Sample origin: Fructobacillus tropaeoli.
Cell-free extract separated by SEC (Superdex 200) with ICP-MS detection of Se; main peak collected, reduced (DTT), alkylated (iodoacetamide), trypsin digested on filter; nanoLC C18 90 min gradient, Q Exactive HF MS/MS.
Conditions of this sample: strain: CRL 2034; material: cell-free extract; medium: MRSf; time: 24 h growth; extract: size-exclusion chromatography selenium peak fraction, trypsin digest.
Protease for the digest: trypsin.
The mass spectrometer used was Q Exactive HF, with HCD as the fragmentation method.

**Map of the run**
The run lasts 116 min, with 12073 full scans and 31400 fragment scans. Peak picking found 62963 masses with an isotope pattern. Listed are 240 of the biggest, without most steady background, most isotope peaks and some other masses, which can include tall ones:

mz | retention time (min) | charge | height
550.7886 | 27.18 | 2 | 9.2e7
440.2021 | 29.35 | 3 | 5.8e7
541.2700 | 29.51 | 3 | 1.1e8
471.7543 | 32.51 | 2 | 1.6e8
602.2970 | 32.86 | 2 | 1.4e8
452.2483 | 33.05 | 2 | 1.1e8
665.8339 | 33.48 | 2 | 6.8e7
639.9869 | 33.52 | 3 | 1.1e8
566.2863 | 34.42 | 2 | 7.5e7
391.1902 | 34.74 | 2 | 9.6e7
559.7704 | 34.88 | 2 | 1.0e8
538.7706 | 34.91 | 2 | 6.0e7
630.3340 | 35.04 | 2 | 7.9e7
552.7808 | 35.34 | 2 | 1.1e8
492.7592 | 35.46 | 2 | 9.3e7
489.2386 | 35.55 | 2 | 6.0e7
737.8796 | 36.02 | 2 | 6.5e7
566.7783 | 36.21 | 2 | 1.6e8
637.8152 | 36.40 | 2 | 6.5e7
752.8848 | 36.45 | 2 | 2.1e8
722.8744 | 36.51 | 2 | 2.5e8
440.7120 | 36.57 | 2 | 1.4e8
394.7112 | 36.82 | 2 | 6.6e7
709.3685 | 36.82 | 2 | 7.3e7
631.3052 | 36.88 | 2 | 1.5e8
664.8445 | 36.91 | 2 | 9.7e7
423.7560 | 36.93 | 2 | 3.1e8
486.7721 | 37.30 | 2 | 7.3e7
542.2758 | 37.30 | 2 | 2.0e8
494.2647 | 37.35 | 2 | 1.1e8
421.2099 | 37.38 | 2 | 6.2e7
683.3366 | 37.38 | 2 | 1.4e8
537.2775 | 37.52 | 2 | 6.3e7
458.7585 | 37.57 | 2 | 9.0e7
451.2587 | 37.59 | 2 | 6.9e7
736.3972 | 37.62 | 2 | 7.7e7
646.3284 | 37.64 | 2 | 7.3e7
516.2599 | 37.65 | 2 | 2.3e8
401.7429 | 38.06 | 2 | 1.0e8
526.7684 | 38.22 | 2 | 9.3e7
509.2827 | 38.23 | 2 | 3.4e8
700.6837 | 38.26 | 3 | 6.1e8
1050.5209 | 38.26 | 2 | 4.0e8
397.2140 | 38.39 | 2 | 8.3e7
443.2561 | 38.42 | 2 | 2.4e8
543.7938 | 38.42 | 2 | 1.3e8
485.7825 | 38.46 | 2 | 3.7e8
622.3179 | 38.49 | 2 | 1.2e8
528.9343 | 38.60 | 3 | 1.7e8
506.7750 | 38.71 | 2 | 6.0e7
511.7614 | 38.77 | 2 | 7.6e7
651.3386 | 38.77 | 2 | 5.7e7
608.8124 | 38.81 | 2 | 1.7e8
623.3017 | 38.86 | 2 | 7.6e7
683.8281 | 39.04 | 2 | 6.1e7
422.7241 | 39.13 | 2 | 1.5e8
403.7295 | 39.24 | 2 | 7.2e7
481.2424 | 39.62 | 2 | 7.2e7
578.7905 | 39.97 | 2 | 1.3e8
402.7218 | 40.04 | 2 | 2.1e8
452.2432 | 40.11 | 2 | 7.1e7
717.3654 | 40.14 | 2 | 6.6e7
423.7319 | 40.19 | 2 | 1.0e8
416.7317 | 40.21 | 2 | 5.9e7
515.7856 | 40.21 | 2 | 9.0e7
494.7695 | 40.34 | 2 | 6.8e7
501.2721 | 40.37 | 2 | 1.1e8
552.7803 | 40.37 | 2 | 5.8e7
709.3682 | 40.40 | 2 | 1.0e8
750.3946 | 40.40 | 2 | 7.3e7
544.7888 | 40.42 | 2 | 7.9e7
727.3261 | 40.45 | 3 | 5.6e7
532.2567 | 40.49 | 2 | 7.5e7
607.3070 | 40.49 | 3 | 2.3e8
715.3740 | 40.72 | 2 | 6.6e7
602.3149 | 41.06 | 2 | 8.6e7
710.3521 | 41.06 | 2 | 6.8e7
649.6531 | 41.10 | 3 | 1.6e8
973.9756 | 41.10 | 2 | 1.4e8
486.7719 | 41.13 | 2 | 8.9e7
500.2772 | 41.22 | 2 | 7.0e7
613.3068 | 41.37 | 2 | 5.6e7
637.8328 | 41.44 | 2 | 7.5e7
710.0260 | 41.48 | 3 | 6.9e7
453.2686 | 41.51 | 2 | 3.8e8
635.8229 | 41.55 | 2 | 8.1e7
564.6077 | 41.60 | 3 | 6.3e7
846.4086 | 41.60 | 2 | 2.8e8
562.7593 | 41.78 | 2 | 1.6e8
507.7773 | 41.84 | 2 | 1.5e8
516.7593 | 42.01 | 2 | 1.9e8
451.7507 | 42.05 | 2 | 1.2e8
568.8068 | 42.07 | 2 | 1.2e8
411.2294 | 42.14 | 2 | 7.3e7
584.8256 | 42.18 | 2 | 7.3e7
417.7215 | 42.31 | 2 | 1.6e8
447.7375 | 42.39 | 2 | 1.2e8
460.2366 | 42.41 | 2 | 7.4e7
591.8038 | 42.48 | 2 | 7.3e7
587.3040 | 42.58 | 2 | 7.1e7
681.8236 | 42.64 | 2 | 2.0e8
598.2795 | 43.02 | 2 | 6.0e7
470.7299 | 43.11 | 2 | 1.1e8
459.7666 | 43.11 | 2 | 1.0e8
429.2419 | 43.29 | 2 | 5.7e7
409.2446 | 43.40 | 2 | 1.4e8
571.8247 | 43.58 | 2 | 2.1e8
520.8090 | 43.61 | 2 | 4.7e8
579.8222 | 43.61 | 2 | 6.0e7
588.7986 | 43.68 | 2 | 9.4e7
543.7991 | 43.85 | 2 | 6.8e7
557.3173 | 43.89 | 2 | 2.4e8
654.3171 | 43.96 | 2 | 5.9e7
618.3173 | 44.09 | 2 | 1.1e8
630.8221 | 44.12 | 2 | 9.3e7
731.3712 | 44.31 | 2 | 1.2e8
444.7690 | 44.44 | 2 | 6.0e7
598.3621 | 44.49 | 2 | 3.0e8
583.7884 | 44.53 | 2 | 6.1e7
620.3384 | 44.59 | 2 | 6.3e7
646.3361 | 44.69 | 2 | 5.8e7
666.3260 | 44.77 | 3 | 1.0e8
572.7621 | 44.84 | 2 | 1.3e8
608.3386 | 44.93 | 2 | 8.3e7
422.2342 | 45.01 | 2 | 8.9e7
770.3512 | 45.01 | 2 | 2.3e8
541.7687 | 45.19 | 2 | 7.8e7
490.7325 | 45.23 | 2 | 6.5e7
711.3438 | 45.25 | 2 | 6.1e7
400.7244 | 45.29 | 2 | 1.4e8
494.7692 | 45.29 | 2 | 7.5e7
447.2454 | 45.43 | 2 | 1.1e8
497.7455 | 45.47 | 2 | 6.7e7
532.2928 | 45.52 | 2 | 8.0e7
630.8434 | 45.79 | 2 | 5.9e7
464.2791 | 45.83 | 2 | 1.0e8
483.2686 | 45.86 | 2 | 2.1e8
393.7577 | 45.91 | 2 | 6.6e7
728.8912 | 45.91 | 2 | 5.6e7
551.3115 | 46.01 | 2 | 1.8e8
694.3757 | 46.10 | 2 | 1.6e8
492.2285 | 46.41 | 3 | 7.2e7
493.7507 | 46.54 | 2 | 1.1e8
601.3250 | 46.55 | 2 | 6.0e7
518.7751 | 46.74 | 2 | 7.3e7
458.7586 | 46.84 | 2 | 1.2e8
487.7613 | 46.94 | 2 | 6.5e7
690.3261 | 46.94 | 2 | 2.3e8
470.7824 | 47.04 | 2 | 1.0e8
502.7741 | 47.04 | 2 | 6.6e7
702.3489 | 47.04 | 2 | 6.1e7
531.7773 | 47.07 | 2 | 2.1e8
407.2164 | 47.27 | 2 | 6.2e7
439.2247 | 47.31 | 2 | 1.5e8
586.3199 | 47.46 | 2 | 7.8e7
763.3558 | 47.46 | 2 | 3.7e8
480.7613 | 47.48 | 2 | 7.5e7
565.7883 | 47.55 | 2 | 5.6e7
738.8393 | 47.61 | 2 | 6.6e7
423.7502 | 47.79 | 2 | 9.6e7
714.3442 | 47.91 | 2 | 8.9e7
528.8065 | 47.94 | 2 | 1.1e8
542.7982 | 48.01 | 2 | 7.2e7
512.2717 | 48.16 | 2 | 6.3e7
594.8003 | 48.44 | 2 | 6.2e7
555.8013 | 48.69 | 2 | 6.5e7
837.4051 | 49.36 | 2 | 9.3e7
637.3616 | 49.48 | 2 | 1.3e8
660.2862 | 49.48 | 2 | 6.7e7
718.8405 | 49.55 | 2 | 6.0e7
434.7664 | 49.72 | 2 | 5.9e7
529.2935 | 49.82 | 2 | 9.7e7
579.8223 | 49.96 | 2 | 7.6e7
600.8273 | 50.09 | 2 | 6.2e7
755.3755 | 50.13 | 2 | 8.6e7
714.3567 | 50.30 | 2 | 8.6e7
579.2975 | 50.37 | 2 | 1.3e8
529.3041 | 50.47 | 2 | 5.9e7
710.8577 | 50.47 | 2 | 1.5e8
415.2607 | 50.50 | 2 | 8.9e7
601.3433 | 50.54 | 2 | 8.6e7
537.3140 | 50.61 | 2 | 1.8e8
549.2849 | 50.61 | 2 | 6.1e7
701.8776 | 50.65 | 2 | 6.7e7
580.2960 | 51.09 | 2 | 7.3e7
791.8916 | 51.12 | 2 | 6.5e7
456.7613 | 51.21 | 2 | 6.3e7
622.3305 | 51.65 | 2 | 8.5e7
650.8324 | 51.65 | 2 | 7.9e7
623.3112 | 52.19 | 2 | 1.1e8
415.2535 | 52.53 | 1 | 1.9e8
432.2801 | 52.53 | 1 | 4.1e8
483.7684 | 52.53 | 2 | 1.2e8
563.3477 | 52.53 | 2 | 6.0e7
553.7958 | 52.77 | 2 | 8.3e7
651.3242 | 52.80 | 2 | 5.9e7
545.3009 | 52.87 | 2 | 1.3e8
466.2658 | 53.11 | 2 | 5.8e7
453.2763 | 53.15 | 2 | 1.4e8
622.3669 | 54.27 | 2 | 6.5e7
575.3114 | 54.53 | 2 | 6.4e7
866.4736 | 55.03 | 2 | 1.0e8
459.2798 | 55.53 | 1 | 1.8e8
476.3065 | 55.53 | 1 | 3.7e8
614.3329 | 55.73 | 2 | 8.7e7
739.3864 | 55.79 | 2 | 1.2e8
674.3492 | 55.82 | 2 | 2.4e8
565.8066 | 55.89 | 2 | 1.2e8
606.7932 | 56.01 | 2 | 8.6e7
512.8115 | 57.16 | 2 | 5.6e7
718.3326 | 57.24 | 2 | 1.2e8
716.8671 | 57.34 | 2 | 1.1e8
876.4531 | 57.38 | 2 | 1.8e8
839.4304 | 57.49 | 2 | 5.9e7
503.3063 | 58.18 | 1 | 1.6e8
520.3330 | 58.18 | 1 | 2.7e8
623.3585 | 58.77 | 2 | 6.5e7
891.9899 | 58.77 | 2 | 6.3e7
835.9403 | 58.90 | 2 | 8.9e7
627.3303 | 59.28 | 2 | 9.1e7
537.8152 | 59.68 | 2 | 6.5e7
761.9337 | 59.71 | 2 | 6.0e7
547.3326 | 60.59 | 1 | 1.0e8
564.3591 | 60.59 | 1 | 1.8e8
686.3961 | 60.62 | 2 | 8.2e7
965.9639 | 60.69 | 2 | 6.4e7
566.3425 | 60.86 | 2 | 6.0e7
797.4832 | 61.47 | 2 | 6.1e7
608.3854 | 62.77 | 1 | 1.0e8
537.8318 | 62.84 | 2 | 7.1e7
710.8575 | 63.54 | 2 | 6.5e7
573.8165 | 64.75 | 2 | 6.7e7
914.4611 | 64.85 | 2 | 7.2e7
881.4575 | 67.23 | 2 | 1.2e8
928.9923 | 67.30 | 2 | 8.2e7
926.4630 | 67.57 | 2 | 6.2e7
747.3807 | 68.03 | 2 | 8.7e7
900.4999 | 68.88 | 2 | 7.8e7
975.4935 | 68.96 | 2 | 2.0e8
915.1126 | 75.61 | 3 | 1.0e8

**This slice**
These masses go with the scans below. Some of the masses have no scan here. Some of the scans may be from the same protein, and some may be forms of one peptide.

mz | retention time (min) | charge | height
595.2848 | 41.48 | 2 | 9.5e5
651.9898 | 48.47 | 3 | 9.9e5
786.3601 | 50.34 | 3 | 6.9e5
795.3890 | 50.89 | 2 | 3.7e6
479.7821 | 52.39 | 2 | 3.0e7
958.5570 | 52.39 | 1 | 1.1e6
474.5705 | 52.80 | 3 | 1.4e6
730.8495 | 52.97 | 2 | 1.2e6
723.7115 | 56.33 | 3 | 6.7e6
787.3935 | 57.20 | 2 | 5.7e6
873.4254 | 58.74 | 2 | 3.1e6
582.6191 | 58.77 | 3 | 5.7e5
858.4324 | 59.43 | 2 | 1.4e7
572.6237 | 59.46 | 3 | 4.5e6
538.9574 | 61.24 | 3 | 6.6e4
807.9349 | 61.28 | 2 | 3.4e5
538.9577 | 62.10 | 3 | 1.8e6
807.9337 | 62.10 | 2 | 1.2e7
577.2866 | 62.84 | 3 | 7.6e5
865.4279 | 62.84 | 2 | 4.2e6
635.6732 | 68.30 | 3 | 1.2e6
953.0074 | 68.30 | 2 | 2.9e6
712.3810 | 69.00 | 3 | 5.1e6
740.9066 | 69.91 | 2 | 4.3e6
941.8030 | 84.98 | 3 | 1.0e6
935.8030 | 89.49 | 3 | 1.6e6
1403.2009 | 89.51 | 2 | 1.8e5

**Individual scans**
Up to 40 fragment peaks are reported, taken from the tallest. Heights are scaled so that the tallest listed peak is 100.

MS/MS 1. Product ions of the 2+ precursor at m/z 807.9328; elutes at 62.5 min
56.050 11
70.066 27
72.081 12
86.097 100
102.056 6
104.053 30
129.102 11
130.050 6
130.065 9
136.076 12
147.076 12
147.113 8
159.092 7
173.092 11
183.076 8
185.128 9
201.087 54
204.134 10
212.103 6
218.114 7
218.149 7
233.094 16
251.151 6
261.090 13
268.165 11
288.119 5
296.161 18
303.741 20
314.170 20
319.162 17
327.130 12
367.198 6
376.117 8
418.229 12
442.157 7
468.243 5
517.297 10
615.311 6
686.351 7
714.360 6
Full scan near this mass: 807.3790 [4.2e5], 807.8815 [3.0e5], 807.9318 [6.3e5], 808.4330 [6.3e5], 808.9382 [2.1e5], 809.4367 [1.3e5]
First choice: EAIASGIEDIVVVDGK [fairly high]
Protein: UTP--glucose-1-phosphate uridylyltransferase (galU, A0A3F3H6T5)
Marked peaks:
56.050 11 ?
70.066 27 ?
72.081 12 imm(V)
86.097 100 imm(L/I)
102.056 6 a1+
104.053 30 ?
129.102 11 y1-H2O+
130.050 6 ?
130.065 9 ?
136.076 12 ?
147.076 12 ?
147.113 8 y1+
159.092 7 ?
173.092 11 a2+
183.076 8 b2-H2O+
185.128 9 internal-AI
201.087 54 b2+
204.134 10 y2+
212.103 6 ?
218.114 7 ?
218.149 7 ?
233.094 16 ?
251.151 6 ?
261.090 13 ?
268.165 11 ?
288.119 5 ?
296.161 18 b3-H2O+
303.741 20 ?
314.170 20 b3+
319.162 17 y3+
327.130 12 ?
367.198 6 b4-H2O+
376.117 8 ?
418.229 12 y4+
442.157 7 ?
468.243 5 ?
517.297 10 y5+
615.311 6 ?
686.351 7 ?
714.360 6 ?

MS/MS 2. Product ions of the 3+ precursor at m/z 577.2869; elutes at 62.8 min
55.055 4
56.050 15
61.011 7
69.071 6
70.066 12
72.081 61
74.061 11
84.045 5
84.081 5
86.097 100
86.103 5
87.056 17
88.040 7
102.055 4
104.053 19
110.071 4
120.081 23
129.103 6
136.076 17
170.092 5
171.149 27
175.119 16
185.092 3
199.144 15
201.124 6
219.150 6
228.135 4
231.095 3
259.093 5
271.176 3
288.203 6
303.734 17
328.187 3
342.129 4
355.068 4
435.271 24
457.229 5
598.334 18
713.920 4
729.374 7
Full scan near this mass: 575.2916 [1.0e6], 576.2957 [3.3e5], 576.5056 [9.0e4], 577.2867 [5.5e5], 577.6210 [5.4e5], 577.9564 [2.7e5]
First choice: VVEETTDINMYFIR [high]
Protein: UTP--glucose-1-phosphate uridylyltransferase (galU, A0A3F3H6T5)
Marked peaks:
55.055 4 ?
56.050 15 ?
61.011 7 ?
69.071 6 ?
70.066 12 ?
72.081 61 imm(V)
74.061 11 imm(T)
84.045 5 imm(E-H2O)
84.081 5 ?
86.097 100 imm(L/I)
86.103 5 ?
87.056 17 imm(N)
88.040 7 imm(D)
102.055 4 imm(E)
104.053 19 imm(M)
110.071 4 ?
120.081 23 imm(F)
129.103 6 ?
136.076 17 imm(Y)
170.092 5 ?
171.149 27 a2+
175.119 16 y1+
185.092 3 ?
199.144 15 b2+
201.124 6 ?
219.150 6 ?
228.135 4 internal-IN
231.095 3 internal-ET
259.093 5 internal-EE
271.176 3 y2-NH3+
288.203 6 y2+
303.734 17 ?
328.187 3 b3+
342.129 4 ?
355.068 4 ?
435.271 24 y3+
457.229 5 b4+
598.334 18 y4+
713.920 4 ?
729.374 7 y5+

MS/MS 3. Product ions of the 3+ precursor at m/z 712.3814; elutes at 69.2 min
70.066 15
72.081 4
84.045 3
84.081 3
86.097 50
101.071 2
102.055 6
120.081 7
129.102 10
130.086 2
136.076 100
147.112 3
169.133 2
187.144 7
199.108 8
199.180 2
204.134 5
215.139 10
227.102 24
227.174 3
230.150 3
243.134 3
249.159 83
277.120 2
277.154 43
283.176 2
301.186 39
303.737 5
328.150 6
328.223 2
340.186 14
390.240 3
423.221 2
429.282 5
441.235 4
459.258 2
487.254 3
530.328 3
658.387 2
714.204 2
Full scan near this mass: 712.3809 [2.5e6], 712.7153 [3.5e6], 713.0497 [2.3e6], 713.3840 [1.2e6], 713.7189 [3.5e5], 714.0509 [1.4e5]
First choice: YLLTPEIFEELEQTKPGK [fairly high]
Protein: UTP--glucose-1-phosphate uridylyltransferase (galU, A0A3F3H6T5)
Marked peaks:
70.066 15 imm(P)
72.081 4 ?
84.045 3 imm(E-H2O)
84.081 3 imm(K-NH3)
86.097 50 imm(L/I)
101.071 2 imm(Q)
102.055 6 imm(E)
120.081 7 imm(F)
129.102 10 y1-H2O+
130.086 2 y1-NH3+
136.076 100 imm(Y)
147.112 3 y1+
169.133 2 ?
187.144 7 internal-LT-CO
199.108 8 internal-TP
199.180 2 internal-LL-CO
204.134 5 y2+
215.139 10 internal-LT
227.102 24 internal-PE
227.174 3 internal-LL
230.150 3 internal-TK
243.134 3 internal-EI
249.159 83 a2+
277.120 2 internal-FE
277.154 43 b2+
283.176 2 y3-H2O+
301.186 39 y3+
303.737 5 ?
328.150 6 internal-TPE
328.223 2 internal-LLT
340.186 14 internal-PEI
390.240 3 b3+
423.221 2 ?
429.282 5 y4+
441.235 4 internal-LTPE
459.258 2 ?
487.254 3 internal-PEIF
530.328 3 y5+
658.387 2 y6+
714.204 2 ?

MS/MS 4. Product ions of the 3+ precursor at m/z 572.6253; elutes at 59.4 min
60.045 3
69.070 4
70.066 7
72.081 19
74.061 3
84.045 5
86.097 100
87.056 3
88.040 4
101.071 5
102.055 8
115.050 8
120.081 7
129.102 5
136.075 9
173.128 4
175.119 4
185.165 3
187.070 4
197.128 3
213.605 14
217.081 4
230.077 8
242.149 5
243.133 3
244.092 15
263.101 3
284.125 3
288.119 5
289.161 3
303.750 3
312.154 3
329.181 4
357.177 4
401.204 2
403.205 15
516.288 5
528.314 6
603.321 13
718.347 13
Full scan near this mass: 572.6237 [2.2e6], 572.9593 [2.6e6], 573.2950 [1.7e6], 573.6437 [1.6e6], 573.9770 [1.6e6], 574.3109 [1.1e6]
First choice: GGEIQLTDAIDSLNNR [high]
Protein: UTP--glucose-1-phosphate uridylyltransferase (galU, A0A3F3H6T5)
Marked peaks:
60.045 3 imm(S)
69.070 4 ?
70.066 7 ?
72.081 19 ?
74.061 3 imm(T)
84.045 5 imm(E-H2O)
86.097 100 imm(L/I)
87.056 3 a2+
88.040 4 imm(D)
101.071 5 imm(Q)
102.055 8 imm(E)
115.050 8 b2+
120.081 7 ?
129.102 5 ?
136.075 9 ?
173.128 4 ?
175.119 4 y1+
185.165 3 ?
187.070 4 internal-GE
197.128 3 ?
213.605 14 ?
217.081 4 internal-TD
230.077 8 ?
242.149 5 internal-IQ
243.133 3 internal-EI
244.092 15 b3+
263.101 3 ?
284.125 3 ?
288.119 5 internal-TDA
289.161 3 y2+
303.750 3 ?
312.154 3 ?
329.181 4 a4+
357.177 4 b4+
401.204 2 internal-LTDA
403.205 15 y3+
516.288 5 y4+
528.314 6 ?
603.321 13 y5+
718.347 13 y6+

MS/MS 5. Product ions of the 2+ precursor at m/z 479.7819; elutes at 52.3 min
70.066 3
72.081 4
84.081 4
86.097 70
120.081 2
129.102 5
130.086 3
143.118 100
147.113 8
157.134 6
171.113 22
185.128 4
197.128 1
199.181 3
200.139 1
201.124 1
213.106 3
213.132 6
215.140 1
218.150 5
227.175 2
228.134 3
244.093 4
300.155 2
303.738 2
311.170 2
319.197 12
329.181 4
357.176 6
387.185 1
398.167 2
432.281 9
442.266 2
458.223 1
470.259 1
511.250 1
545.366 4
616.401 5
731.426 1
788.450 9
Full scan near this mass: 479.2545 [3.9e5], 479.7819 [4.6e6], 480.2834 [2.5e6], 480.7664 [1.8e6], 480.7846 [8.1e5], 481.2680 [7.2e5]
First choice: GLGDAILTAK [high]
Protein: UTP--glucose-1-phosphate uridylyltransferase (galU, A0A3F3H6T5)
Marked peaks:
70.066 3 ?
72.081 4 ?
84.081 4 imm(K-NH3)
86.097 70 imm(L/I)
120.081 2 ?
129.102 5 y1-H2O+
130.086 3 y1-NH3+
143.118 100 a2+
147.113 8 y1+
157.134 6 internal-AI-CO
171.113 22 b2+
185.128 4 internal-AI
197.128 1 internal-LT-H2O
199.181 3 internal-IL-CO
200.139 1 a3+
201.124 1 y2-NH3+
213.106 3 ?
213.132 6 ?
215.140 1 internal-LT
218.150 5 y2+
227.175 2 internal-IL
228.134 3 b3+
244.093 4 internal-GDA
300.155 2 internal-DAI
303.738 2 ?
311.170 2 ?
319.197 12 y3+
329.181 4 ?
357.176 6 internal-LGDA
387.185 1 ?
398.167 2 ?
432.281 9 y4+
442.266 2 y9-H2O++
458.223 1 ?
470.259 1 ?
511.250 1 ?
545.366 4 y5+
616.401 5 y6+
731.426 1 y7+
788.450 9 y8+

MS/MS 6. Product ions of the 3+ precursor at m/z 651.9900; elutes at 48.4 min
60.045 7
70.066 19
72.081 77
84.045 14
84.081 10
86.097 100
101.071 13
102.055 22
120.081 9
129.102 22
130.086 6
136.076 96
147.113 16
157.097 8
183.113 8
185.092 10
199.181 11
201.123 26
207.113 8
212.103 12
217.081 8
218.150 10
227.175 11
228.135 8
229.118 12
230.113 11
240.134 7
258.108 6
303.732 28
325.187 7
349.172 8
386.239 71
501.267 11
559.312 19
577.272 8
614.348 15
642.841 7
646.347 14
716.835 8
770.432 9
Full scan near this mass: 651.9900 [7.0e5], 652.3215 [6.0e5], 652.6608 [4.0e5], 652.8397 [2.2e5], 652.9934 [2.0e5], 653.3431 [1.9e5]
First choice: EVPHDQVSEYGVIDPAAK [fairly high]
Protein: UTP--glucose-1-phosphate uridylyltransferase (galU, A0A3F3H6T5)
Marked peaks:
60.045 7 imm(S)
70.066 19 imm(P)
72.081 77 imm(V)
84.045 14 imm(E-H2O)
84.081 10 imm(K-NH3)
86.097 100 imm(L/I)
101.071 13 imm(Q)
102.055 22 a1+
120.081 9 ?
129.102 22 y1-H2O+
130.086 6 y1-NH3+
136.076 96 imm(Y)
147.113 16 y1+
157.097 8 internal-GV
183.113 8 ?
185.092 10 ?
199.181 11 ?
201.123 26 a2+
207.113 8 ?
212.103 12 ?
217.081 8 internal-SE
218.150 10 y2+
227.175 11 ?
228.135 8 internal-QV
229.118 12 b2+
230.113 11 ?
240.134 7 internal-PAA
258.108 6 ?
303.732 28 ?
325.187 7 ?
349.172 8 ?
386.239 71 y4+
501.267 11 y5+
559.312 19 ?
577.272 8 internal-PHDQV
614.348 15 y6+
642.841 7 ?
646.347 14 ?
716.835 8 ?
770.432 9 y8+

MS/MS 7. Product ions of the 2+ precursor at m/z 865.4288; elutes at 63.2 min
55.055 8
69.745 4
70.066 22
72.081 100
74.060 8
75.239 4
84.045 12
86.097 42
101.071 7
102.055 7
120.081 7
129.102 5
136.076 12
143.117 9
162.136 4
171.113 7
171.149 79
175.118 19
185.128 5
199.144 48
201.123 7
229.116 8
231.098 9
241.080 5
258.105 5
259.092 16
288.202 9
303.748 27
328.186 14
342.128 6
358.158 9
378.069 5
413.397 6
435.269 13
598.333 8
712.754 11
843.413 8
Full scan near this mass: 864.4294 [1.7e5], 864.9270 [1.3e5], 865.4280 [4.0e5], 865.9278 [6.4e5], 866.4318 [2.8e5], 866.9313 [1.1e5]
The same neutral mass as scan 2, at another charge and at about the same time. Shared peaks include that scan's b2+, b3+, y1+, y2+, y3+ and y4+.
First choice: VVEETTDINMYFIR [high]
Protein: UTP--glucose-1-phosphate uridylyltransferase (galU, A0A3F3H6T5)
Marked peaks:
55.055 8 ?
69.745 4 ?
70.066 22 ?
72.081 100 imm(V)
74.060 8 imm(T)
75.239 4 ?
84.045 12 imm(E-H2O)
86.097 42 imm(L/I)
101.071 7 ?
102.055 7 imm(E)
120.081 7 imm(F)
129.102 5 ?
136.076 12 imm(Y)
143.117 9 ?
162.136 4 ?
171.113 7 ?
171.149 79 a2+
175.118 19 y1+
185.128 5 ?
199.144 48 b2+
201.123 7 internal-VE-CO
229.116 8 internal-VE
231.098 9 internal-ET
241.080 5 internal-EE-H2O
258.105 5 ?
259.092 16 internal-EE
288.202 9 y2+
303.748 27 ?
328.186 14 b3+
342.128 6 ?
358.158 9 internal-VEE
378.069 5 ?
413.397 6 ?
435.269 13 y3+
598.333 8 y4+
712.754 11 ?
843.413 8 y6+

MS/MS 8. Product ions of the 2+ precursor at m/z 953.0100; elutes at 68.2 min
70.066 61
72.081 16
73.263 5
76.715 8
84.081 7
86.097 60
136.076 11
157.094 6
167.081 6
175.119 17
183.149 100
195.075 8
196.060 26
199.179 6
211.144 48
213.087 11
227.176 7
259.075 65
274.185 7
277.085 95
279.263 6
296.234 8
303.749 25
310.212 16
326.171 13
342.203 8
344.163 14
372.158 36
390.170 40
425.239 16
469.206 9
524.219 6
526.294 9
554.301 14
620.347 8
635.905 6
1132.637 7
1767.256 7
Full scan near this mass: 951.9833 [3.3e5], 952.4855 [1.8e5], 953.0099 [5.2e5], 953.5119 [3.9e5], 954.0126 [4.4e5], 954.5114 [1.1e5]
First choice: EM(ox)LPIVDTPTIEYIVR [fairly high]
Protein: UTP--glucose-1-phosphate uridylyltransferase (galU, A0A3F3H6T5)
Marked peaks:
70.066 61 imm(P)
72.081 16 imm(V)
73.263 5 ?
76.715 8 ?
84.081 7 ?
86.097 60 imm(L/I)
136.076 11 imm(Y)
157.094 6 ?
167.081 6 ?
175.119 17 y1+
183.149 100 internal-LP-CO
195.075 8 ?
196.060 26 ?
199.179 6 ?
211.144 48 internal-LP
213.087 11 b2-CH4SO+
227.176 7 ?
259.075 65 b2-H2O+
274.185 7 y2+
277.085 95 b2+
279.263 6 ?
296.234 8 ?
303.749 25 ?
310.212 16 internal-PIV
326.171 13 b3-CH4SO+
342.203 8 ?
344.163 14 ?
372.158 36 b3-H2O+
390.170 40 b3+
425.239 16 internal-PIVD
469.206 9 b4-H2O+
524.219 6 ?
526.294 9 ?
554.301 14 ?
620.347 8 ?
635.905 6 ?
1132.637 7 ?
1767.256 7 ?

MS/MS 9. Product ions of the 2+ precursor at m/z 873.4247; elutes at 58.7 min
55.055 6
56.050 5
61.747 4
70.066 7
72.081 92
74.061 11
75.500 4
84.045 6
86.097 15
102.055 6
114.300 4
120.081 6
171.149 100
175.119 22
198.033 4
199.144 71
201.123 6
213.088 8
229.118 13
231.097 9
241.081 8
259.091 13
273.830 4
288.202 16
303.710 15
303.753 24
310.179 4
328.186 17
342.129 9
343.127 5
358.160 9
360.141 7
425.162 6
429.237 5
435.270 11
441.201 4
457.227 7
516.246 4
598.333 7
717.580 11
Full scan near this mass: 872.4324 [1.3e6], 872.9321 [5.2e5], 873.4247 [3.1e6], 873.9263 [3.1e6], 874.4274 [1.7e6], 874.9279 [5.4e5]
Compared with scan 7, this peptide measures about 15.99 Da heavier. Shared peaks include scan 7's b2+, b3+, y1+, y2+, y3+ and y4+.
First choice: VVEETTDINM(ox)YFIR [high]
Protein: UTP--glucose-1-phosphate uridylyltransferase (galU, A0A3F3H6T5)
Marked peaks:
55.055 6 ?
56.050 5 ?
61.747 4 ?
70.066 7 ?
72.081 92 imm(V)
74.061 11 imm(T)
75.500 4 ?
84.045 6 imm(E-H2O)
86.097 15 imm(L/I)
102.055 6 imm(E)
114.300 4 ?
120.081 6 imm(F)
171.149 100 a2+
175.119 22 y1+
198.033 4 ?
199.144 71 b2+
201.123 6 internal-VE-CO
213.088 8 internal-ET-H2O
229.118 13 internal-VE
231.097 9 internal-ET
241.081 8 internal-EE-H2O
259.091 13 internal-EE
273.830 4 ?
288.202 16 y2+
303.710 15 ?
303.753 24 ?
310.179 4 b3-H2O+
328.186 17 b3+
342.129 9 internal-EET-H2O
343.127 5 ?
358.160 9 internal-VEE
360.141 7 internal-EET
425.162 6 ?
429.237 5 ?
435.270 11 y3+
441.201 4 ?
457.227 7 b4+
516.246 4 ?
598.333 7 y4+
717.580 11 ?

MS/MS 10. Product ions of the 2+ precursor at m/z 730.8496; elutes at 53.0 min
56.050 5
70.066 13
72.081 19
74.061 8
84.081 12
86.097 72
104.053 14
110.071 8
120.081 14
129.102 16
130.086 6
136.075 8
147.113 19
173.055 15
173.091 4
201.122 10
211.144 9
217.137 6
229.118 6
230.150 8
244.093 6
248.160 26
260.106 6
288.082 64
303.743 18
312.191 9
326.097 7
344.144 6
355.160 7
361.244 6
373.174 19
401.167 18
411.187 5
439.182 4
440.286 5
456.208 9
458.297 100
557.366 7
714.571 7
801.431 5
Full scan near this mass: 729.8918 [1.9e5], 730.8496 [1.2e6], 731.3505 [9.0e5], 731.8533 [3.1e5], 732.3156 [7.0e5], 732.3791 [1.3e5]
First choice: GDDLMQDEVPLTK [high]
Protein: UTP--glucose-1-phosphate uridylyltransferase (galU, A0A3F3H6T5)
Marked peaks:
56.050 5 ?
70.066 13 imm(P)
72.081 19 imm(V)
74.061 8 imm(T)
84.081 12 imm(K-NH3)
86.097 72 imm(L/I)
104.053 14 imm(M)
110.071 8 ?
120.081 14 ?
129.102 16 y1-H2O+
130.086 6 y1-NH3+
136.075 8 ?
147.113 19 y1+
173.055 15 b2+
173.091 4 ?
201.122 10 internal-DL-CO
211.144 9 internal-PL
217.137 6 ?
229.118 6 internal-DL
230.150 8 y2-H2O+
244.093 6 internal-QD
248.160 26 y2+
260.106 6 internal-MQ
288.082 64 b3+
303.743 18 ?
312.191 9 internal-PLT
326.097 7 ?
344.144 6 internal-DDL
355.160 7 ?
361.244 6 y3+
373.174 19 a4+
401.167 18 b4+
411.187 5 ?
439.182 4 ?
440.286 5 y4-H2O+
456.208 9 ?
458.297 100 y4+
557.366 7 y5+
714.571 7 ?
801.431 5 y7+

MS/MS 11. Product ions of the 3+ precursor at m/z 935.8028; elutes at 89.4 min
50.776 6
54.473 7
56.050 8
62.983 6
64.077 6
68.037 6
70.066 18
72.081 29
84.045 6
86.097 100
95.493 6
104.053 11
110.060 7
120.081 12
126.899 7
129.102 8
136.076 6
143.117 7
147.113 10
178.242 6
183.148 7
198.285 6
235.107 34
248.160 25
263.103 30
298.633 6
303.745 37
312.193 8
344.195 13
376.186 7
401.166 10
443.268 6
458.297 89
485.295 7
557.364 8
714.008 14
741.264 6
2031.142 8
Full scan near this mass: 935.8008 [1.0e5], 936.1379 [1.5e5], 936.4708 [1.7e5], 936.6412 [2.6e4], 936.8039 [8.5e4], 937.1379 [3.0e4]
Against scan 10, the neutral mass is about 1344.70 Da heavier. Recurring here: that scan's y1+, y2+, y4+ and y5+.
First choice: DFIGDEPFVVLLGDDLMQDEVPLTK [fairly high]
Protein: UTP--glucose-1-phosphate uridylyltransferase (galU, A0A3F3H6T5)
Marked peaks:
50.776 6 ?
54.473 7 ?
56.050 8 ?
62.983 6 ?
64.077 6 ?
68.037 6 ?
70.066 18 imm(P)
72.081 29 imm(V)
84.045 6 imm(E-H2O)
86.097 100 imm(L/I)
95.493 6 ?
104.053 11 imm(M)
110.060 7 ?
120.081 12 imm(F)
126.899 7 ?
129.102 8 y1-H2O+
136.076 6 ?
143.117 7 ?
147.113 10 y1+
178.242 6 ?
183.148 7 ?
198.285 6 ?
235.107 34 a2+
248.160 25 y2+
263.103 30 b2+
298.633 6 ?
303.745 37 ?
312.193 8 internal-PLT
344.195 13 internal-PFV
376.186 7 b3+
401.166 10 internal-LGDD
443.268 6 internal-PFVV
458.297 89 y4+
485.295 7 ?
557.364 8 y5+
714.008 14 ?
741.264 6 ?
2031.142 8 ?

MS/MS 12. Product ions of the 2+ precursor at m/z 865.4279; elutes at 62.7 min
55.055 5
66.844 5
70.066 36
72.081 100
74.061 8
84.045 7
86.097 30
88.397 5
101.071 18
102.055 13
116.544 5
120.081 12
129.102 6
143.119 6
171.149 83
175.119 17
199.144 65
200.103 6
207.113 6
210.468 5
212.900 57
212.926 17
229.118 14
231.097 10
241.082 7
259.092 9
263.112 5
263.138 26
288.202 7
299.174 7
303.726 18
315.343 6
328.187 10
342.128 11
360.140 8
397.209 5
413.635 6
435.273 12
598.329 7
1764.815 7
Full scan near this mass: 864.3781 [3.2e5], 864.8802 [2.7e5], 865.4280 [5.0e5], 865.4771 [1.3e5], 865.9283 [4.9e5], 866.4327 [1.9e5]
Same precursor as scan 7 and at about the same time. Recurring here: scan 7's b2+, b3+, y1+, y2+, y3+ and y4+.
First choice: VVEETTDINMYFIR [fairly high]
Protein: UTP--glucose-1-phosphate uridylyltransferase (galU, A0A3F3H6T5)
Marked peaks:
55.055 5 ?
66.844 5 ?
70.066 36 ?
72.081 100 imm(V)
74.061 8 imm(T)
84.045 7 imm(E-H2O)
86.097 30 imm(L/I)
88.397 5 ?
101.071 18 ?
102.055 13 imm(E)
116.544 5 ?
120.081 12 imm(F)
129.102 6 ?
143.119 6 ?
171.149 83 a2+
175.119 17 y1+
199.144 65 b2+
200.103 6 ?
207.113 6 ?
210.468 5 ?
212.900 57 ?
212.926 17 ?
229.118 14 internal-VE
231.097 10 internal-ET
241.082 7 internal-EE-H2O
259.092 9 internal-EE
263.112 5 ?
263.138 26 ?
288.202 7 y2+
299.174 7 ?
303.726 18 ?
315.343 6 ?
328.187 10 b3+
342.128 11 internal-EET-H2O
360.140 8 internal-EET
397.209 5 ?
413.635 6 ?
435.273 12 y3+
598.329 7 y4+
1764.815 7 ?

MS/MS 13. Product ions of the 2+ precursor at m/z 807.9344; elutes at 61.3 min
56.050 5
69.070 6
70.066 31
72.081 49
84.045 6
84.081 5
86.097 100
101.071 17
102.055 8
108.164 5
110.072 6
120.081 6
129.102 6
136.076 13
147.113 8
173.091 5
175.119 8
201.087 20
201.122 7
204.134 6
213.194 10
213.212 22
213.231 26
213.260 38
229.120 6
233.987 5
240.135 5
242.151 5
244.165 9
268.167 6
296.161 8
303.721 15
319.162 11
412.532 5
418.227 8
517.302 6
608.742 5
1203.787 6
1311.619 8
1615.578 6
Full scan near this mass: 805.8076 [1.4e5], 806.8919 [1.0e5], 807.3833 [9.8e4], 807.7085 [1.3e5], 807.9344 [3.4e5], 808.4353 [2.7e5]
Same precursor as scan 1. Shared peaks include that scan's b2+, y1+, y2+, y3+, y4+ and y5+.
First choice: EAIASGIEDIVVVDGK [fairly high]
Protein: UTP--glucose-1-phosphate uridylyltransferase (galU, A0A3F3H6T5)
Marked peaks:
56.050 5 ?
69.070 6 ?
70.066 31 ?
72.081 49 imm(V)
84.045 6 imm(E-H2O)
84.081 5 imm(K-NH3)
86.097 100 imm(L/I)
101.071 17 ?
102.055 8 a1+
108.164 5 ?
110.072 6 ?
120.081 6 ?
129.102 6 y1-H2O+
136.076 13 ?
147.113 8 y1+
173.091 5 a2+
175.119 8 ?
201.087 20 b2+
201.122 7 internal-DI-CO
204.134 6 y2+
213.194 10 ?
213.212 22 ?
213.231 26 ?
213.260 38 ?
229.120 6 internal-DI
233.987 5 ?
240.135 5 ?
242.151 5 ?
244.165 9 ?
268.167 6 ?
296.161 8 b3-H2O+
303.721 15 ?
319.162 11 y3+
412.532 5 ?
418.227 8 y4+
517.302 6 y5+
608.742 5 ?
1203.787 6 ?
1311.619 8 ?
1615.578 6 ?

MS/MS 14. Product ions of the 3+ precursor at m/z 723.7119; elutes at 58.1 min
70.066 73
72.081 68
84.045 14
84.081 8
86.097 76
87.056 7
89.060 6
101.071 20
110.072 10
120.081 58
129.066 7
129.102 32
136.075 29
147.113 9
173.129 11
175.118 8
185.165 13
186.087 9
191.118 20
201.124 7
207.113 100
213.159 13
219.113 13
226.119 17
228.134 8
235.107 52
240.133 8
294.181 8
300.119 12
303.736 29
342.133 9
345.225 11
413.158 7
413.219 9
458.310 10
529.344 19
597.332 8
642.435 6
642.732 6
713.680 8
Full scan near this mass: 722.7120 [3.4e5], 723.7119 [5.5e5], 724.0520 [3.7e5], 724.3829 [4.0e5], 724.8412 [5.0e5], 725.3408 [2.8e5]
First choice: SFVEKPQPEDAPSDLAIIGR [fairly high]
Protein: UTP--glucose-1-phosphate uridylyltransferase (galU, A0A3F3H6T5)
Marked peaks:
70.066 73 imm(P)
72.081 68 imm(V)
84.045 14 imm(E-H2O)
84.081 8 imm(K-NH3)
86.097 76 imm(L/I)
87.056 7 ?
89.060 6 ?
101.071 20 imm(Q)
110.072 10 ?
120.081 58 imm(F)
129.066 7 ?
129.102 32 ?
136.075 29 ?
147.113 9 ?
173.129 11 ?
175.118 8 y1+
185.165 13 ?
186.087 9 ?
191.118 20 ?
201.124 7 ?
207.113 100 a2+
213.159 13 ?
219.113 13 ?
226.119 17 internal-PQ
228.134 8 ?
235.107 52 b2+
240.133 8 ?
294.181 8 ?
300.119 12 internal-PSD
303.736 29 ?
342.133 9 internal-PED
345.225 11 y3+
413.158 7 ?
413.219 9 ?
458.310 10 y4+
529.344 19 y5+
597.332 8 ?
642.435 6 y6+
642.732 6 ?
713.680 8 ?

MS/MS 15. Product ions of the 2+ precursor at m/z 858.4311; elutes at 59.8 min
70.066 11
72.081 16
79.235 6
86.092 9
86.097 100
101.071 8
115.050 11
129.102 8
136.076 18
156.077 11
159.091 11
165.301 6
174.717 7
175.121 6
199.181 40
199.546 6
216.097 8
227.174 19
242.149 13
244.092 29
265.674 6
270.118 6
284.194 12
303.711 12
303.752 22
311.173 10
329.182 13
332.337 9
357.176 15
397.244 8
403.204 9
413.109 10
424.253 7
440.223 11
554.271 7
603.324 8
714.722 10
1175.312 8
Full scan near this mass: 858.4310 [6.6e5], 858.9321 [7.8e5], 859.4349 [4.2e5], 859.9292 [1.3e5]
Same neutral mass as scan 4, in a different charge state and at about the same time. Shared peaks include scan 4's b2+, b3+, b4+, y1+, y3+ and y5+.
First choice: GGEIQLTDAIDSLNNR [fairly high]
Protein: UTP--glucose-1-phosphate uridylyltransferase (galU, A0A3F3H6T5)
Marked peaks:
70.066 11 ?
72.081 16 ?
79.235 6 ?
86.092 9 ?
86.097 100 imm(L/I)
101.071 8 imm(Q)
115.050 11 b2+
129.102 8 ?
136.076 18 ?
156.077 11 ?
159.091 11 ?
165.301 6 ?
174.717 7 ?
175.121 6 y1+
199.181 40 ?
199.546 6 ?
216.097 8 a3+
227.174 19 ?
242.149 13 ?
244.092 29 b3+
265.674 6 ?
270.118 6 ?
284.194 12 ?
303.711 12 ?
303.752 22 ?
311.173 10 ?
329.182 13 a4+
332.337 9 ?
357.176 15 b4+
397.244 8 ?
403.204 9 y3+
413.109 10 ?
424.253 7 ?
440.223 11 ?
554.271 7 ?
603.324 8 y5+
714.722 10 ?
1175.312 8 ?

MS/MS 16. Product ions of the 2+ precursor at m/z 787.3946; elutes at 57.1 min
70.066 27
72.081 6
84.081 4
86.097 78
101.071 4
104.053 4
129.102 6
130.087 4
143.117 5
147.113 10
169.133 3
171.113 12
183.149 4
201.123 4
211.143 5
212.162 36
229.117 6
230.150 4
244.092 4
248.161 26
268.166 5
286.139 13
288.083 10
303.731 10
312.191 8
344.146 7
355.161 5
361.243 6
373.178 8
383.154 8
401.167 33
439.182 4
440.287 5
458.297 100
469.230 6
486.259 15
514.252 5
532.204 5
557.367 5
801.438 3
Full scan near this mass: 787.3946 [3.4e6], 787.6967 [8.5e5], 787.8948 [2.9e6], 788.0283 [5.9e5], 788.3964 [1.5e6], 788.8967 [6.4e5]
Compared with scan 10, this peptide measures about 113.09 Da heavier. The peaks in common include scan 10's y1+, y2+, y3+, y4+, y5+ and y7+. Shifted by that mass: scan 10's b2+ to 286.139 (b3+ here), b3+ to 401.167 (b4+ here), b4+ to 514.252 (b5+ here).
First choice: LGDDLMQDEVPLTK [high]
Protein: UTP--glucose-1-phosphate uridylyltransferase (galU, A0A3F3H6T5)
Marked peaks:
70.066 27 imm(P)
72.081 6 imm(V)
84.081 4 imm(K-NH3)
86.097 78 imm(L/I)
101.071 4 imm(Q)
104.053 4 imm(M)
129.102 6 y1-H2O+
130.087 4 y1-NH3+
143.117 5 a2+
147.113 10 y1+
169.133 3 ?
171.113 12 b2+
183.149 4 internal-PL-CO
201.123 4 internal-DL-CO
211.143 5 internal-PL
212.162 36 ?
229.117 6 internal-DL
230.150 4 y2-H2O+
244.092 4 internal-QD
248.161 26 y2+
268.166 5 ?
286.139 13 b3+
288.083 10 internal-GDD
303.731 10 ?
312.191 8 internal-PLT
344.146 7 internal-DDL
355.161 5 ?
361.243 6 y3+
373.178 8 ?
383.154 8 b4-H2O+
401.167 33 b4+
439.182 4 ?
440.287 5 y4-H2O+
458.297 100 y4+
469.230 6 ?
486.259 15 a5+
514.252 5 b5+
532.204 5 ?
557.367 5 y5+
801.438 3 y7+

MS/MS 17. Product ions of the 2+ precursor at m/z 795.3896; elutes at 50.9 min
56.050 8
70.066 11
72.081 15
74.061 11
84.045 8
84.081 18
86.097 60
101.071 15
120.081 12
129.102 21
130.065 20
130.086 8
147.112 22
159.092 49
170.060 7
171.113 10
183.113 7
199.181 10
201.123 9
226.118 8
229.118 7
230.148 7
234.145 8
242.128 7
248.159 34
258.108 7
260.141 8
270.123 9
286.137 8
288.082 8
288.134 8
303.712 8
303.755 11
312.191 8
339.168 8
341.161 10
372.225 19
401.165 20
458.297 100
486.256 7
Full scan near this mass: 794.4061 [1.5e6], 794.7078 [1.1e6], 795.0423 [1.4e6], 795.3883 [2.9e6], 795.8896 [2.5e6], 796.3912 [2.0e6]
Compared with scan 16, this peptide measures about 15.99 Da heavier. Recurring here: that scan's b2+, b3+, b4+, y1+, y2+ and y4+.
First choice: LGDDLM(ox)QDEVPLTK [fairly high]
Protein: UTP--glucose-1-phosphate uridylyltransferase (galU, A0A3F3H6T5)
Marked peaks:
56.050 8 ?
70.066 11 imm(P)
72.081 15 imm(V)
74.061 11 imm(T)
84.045 8 imm(E-H2O)
84.081 18 imm(K-NH3)
86.097 60 imm(L/I)
101.071 15 imm(Q)
120.081 12 ?
129.102 21 y1-H2O+
130.065 20 ?
130.086 8 y1-NH3+
147.112 22 y1+
159.092 49 ?
170.060 7 ?
171.113 10 b2+
183.113 7 ?
199.181 10 ?
201.123 9 internal-DL-CO
226.118 8 ?
229.118 7 internal-DL
230.148 7 y2-H2O+
234.145 8 ?
242.128 7 ?
248.159 34 y2+
258.108 7 ?
260.141 8 ?
270.123 9 ?
286.137 8 b3+
288.082 8 internal-GDD
288.134 8 ?
303.712 8 ?
303.755 11 ?
312.191 8 internal-PLT
339.168 8 ?
341.161 10 ?
372.225 19 ?
401.165 20 b4+
458.297 100 y4+
486.256 7 ?

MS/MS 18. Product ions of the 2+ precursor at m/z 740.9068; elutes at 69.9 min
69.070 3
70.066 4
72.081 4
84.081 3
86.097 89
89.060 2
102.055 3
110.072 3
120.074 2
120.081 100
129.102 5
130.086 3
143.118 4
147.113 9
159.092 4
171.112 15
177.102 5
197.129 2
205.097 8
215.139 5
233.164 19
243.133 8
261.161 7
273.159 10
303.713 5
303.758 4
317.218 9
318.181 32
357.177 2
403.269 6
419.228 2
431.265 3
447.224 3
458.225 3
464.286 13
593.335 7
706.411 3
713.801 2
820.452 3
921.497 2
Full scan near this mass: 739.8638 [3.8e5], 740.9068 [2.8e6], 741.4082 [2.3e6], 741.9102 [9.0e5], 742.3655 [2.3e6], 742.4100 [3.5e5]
First choice: IGFLETNIEFGLK [high]
Protein: UTP--glucose-1-phosphate uridylyltransferase (galU, A0A3F3H6T5)
Marked peaks:
69.070 3 ?
70.066 4 ?
72.081 4 ?
84.081 3 imm(K-NH3)
86.097 89 imm(L/I)
89.060 2 ?
102.055 3 imm(E)
110.072 3 ?
120.074 2 ?
120.081 100 imm(F)
129.102 5 y1-H2O+
130.086 3 y1-NH3+
143.118 4 a2+
147.113 9 y1+
159.092 4 ?
171.112 15 b2+
177.102 5 internal-GF-CO
197.129 2 ?
205.097 8 internal-GF
215.139 5 internal-LE-CO
233.164 19 internal-FL-CO
243.133 8 internal-LE
261.161 7 internal-FL
273.159 10 ?
303.713 5 ?
303.758 4 ?
317.218 9 y3+
318.181 32 b3+
357.177 2 internal-NIE
403.269 6 a4+
419.228 2 ?
431.265 3 b4+
447.224 3 internal-GFLE
458.225 3 internal-LETN
464.286 13 y4+
593.335 7 y5+
706.411 3 y6+
713.801 2 ?
820.452 3 y7+
921.497 2 y8+

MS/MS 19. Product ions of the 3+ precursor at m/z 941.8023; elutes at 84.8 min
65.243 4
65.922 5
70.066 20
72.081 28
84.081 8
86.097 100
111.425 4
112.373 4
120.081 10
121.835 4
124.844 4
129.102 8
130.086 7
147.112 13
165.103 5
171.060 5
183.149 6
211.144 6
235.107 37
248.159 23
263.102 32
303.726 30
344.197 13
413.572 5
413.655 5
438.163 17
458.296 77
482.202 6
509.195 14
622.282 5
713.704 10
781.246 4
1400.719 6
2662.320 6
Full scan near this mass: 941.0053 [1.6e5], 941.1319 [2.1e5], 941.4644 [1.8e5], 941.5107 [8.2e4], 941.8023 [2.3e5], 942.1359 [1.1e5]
First choice: DFIGDEPFVVLLGDDLM(ox)QDEVPLTK with an M+2 precursor [low]
Protein: UTP--glucose-1-phosphate uridylyltransferase (galU, A0A3F3H6T5), if the peptide is right
Marked peaks:
65.243 4 ?
65.922 5 ?
70.066 20 imm(P)
72.081 28 imm(V)
84.081 8 imm(K-NH3)
86.097 100 imm(L/I)
111.425 4 ?
112.373 4 ?
120.081 10 imm(F)
121.835 4 ?
124.844 4 ?
129.102 8 y1-H2O+
130.086 7 y1-NH3+
147.112 13 y1+
165.103 5 ?
171.060 5 ?
183.149 6 internal-PL-CO
211.144 6 internal-PL
235.107 37 a2+
248.159 23 y2+
263.102 32 b2+
303.726 30 ?
344.197 13 internal-PFV
413.572 5 ?
413.655 5 ?
438.163 17 ?
458.296 77 y4+
482.202 6 ?
509.195 14 ?
622.282 5 ?
713.704 10 ?
781.246 4 ?
1400.719 6 ?
2662.320 6 ?

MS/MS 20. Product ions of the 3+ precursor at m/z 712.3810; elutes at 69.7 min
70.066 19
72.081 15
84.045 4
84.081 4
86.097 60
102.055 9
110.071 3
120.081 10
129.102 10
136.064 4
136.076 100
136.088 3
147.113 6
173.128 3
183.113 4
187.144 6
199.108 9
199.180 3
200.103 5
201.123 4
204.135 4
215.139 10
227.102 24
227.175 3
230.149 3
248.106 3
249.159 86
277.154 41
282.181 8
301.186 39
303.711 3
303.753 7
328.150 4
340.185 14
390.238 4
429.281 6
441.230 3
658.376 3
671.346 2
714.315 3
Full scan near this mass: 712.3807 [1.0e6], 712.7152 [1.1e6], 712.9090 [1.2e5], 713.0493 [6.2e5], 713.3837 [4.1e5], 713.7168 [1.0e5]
The same precursor as scan 3 and at about the same time. Recurring here: that scan's b2+, b3+, y1+, y2+, y3+ and y4+.
First choice: YLLTPEIFEELEQTKPGK [fairly high]
Protein: UTP--glucose-1-phosphate uridylyltransferase (galU, A0A3F3H6T5)
Marked peaks:
70.066 19 imm(P)
72.081 15 ?
84.045 4 imm(E-H2O)
84.081 4 imm(K-NH3)
86.097 60 imm(L/I)
102.055 9 imm(E)
110.071 3 ?
120.081 10 imm(F)
129.102 10 y1-H2O+
136.064 4 ?
136.076 100 imm(Y)
136.088 3 ?
147.113 6 y1+
173.128 3 ?
183.113 4 ?
187.144 6 internal-LT-CO
199.108 9 internal-TP
199.180 3 internal-LL-CO
200.103 5 ?
201.123 4 ?
204.135 4 y2+
215.139 10 internal-LT
227.102 24 internal-PE
227.175 3 internal-LL
230.149 3 internal-TK
248.106 3 ?
249.159 86 a2+
277.154 41 b2+
282.181 8 ?
301.186 39 y3+
303.711 3 ?
303.753 7 ?
328.150 4 internal-TPE
340.185 14 internal-PEI
390.238 4 b3+
429.281 6 y4+
441.230 3 internal-LTPE
658.376 3 ?
671.346 2 ?
714.315 3 ?

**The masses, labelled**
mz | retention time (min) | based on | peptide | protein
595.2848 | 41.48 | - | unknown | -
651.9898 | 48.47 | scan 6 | EVPHDQVSEYGVIDPAAK | galU
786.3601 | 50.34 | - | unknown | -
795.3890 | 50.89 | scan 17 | LGDDLM(ox)QDEVPLTK | galU
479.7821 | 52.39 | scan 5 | GLGDAILTAK | galU
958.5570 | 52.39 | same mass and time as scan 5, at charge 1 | GLGDAILTAK | galU
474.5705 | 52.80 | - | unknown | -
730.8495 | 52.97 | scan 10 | GDDLMQDEVPLTK | galU
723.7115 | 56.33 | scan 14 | SFVEKPQPEDAPSDLAIIGR | galU
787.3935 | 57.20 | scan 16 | LGDDLMQDEVPLTK | galU
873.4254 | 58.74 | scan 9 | VVEETTDINM(ox)YFIR | galU
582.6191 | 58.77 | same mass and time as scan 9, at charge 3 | VVEETTDINM(ox)YFIR | galU
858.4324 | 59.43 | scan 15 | GGEIQLTDAIDSLNNR | galU
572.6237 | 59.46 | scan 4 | GGEIQLTDAIDSLNNR | galU
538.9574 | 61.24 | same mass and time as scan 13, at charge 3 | EAIASGIEDIVVVDGK | galU
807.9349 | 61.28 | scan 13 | EAIASGIEDIVVVDGK | galU
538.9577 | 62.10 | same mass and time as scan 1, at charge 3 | EAIASGIEDIVVVDGK | galU
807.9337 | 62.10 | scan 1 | EAIASGIEDIVVVDGK | galU
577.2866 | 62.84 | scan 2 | VVEETTDINMYFIR | galU
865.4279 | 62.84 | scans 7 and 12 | VVEETTDINMYFIR | galU
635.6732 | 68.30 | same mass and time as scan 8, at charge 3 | EM(ox)LPIVDTPTIEYIVR | galU
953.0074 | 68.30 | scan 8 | EM(ox)LPIVDTPTIEYIVR | galU
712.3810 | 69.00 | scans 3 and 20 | YLLTPEIFEELEQTKPGK | galU
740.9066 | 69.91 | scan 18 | IGFLETNIEFGLK | galU
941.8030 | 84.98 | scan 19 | DFIGDEPFVVLLGDDLM(ox)QDEVPLTK with an M+2 precursor (uncertain) | galU, if the peptide is right
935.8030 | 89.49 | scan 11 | DFIGDEPFVVLLGDDLMQDEVPLTK | galU
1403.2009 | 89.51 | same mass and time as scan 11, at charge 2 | DFIGDEPFVVLLGDDLMQDEVPLTK | galU

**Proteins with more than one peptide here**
- Scans 1, 2, 3, 4, 5, 6, 7, 8, 9, 10, 11, 12, 13, 14, 15, 16, 17, 18 and 20: 12 peptides of UTP--glucose-1-phosphate uridylyltransferase (galU, A0A3F3H6T5). These scans cover residues 28-59, 89-102, 108-142, 160-177, 188-241 and 260-272 of its 291 residues. Scan 19 may belong here too.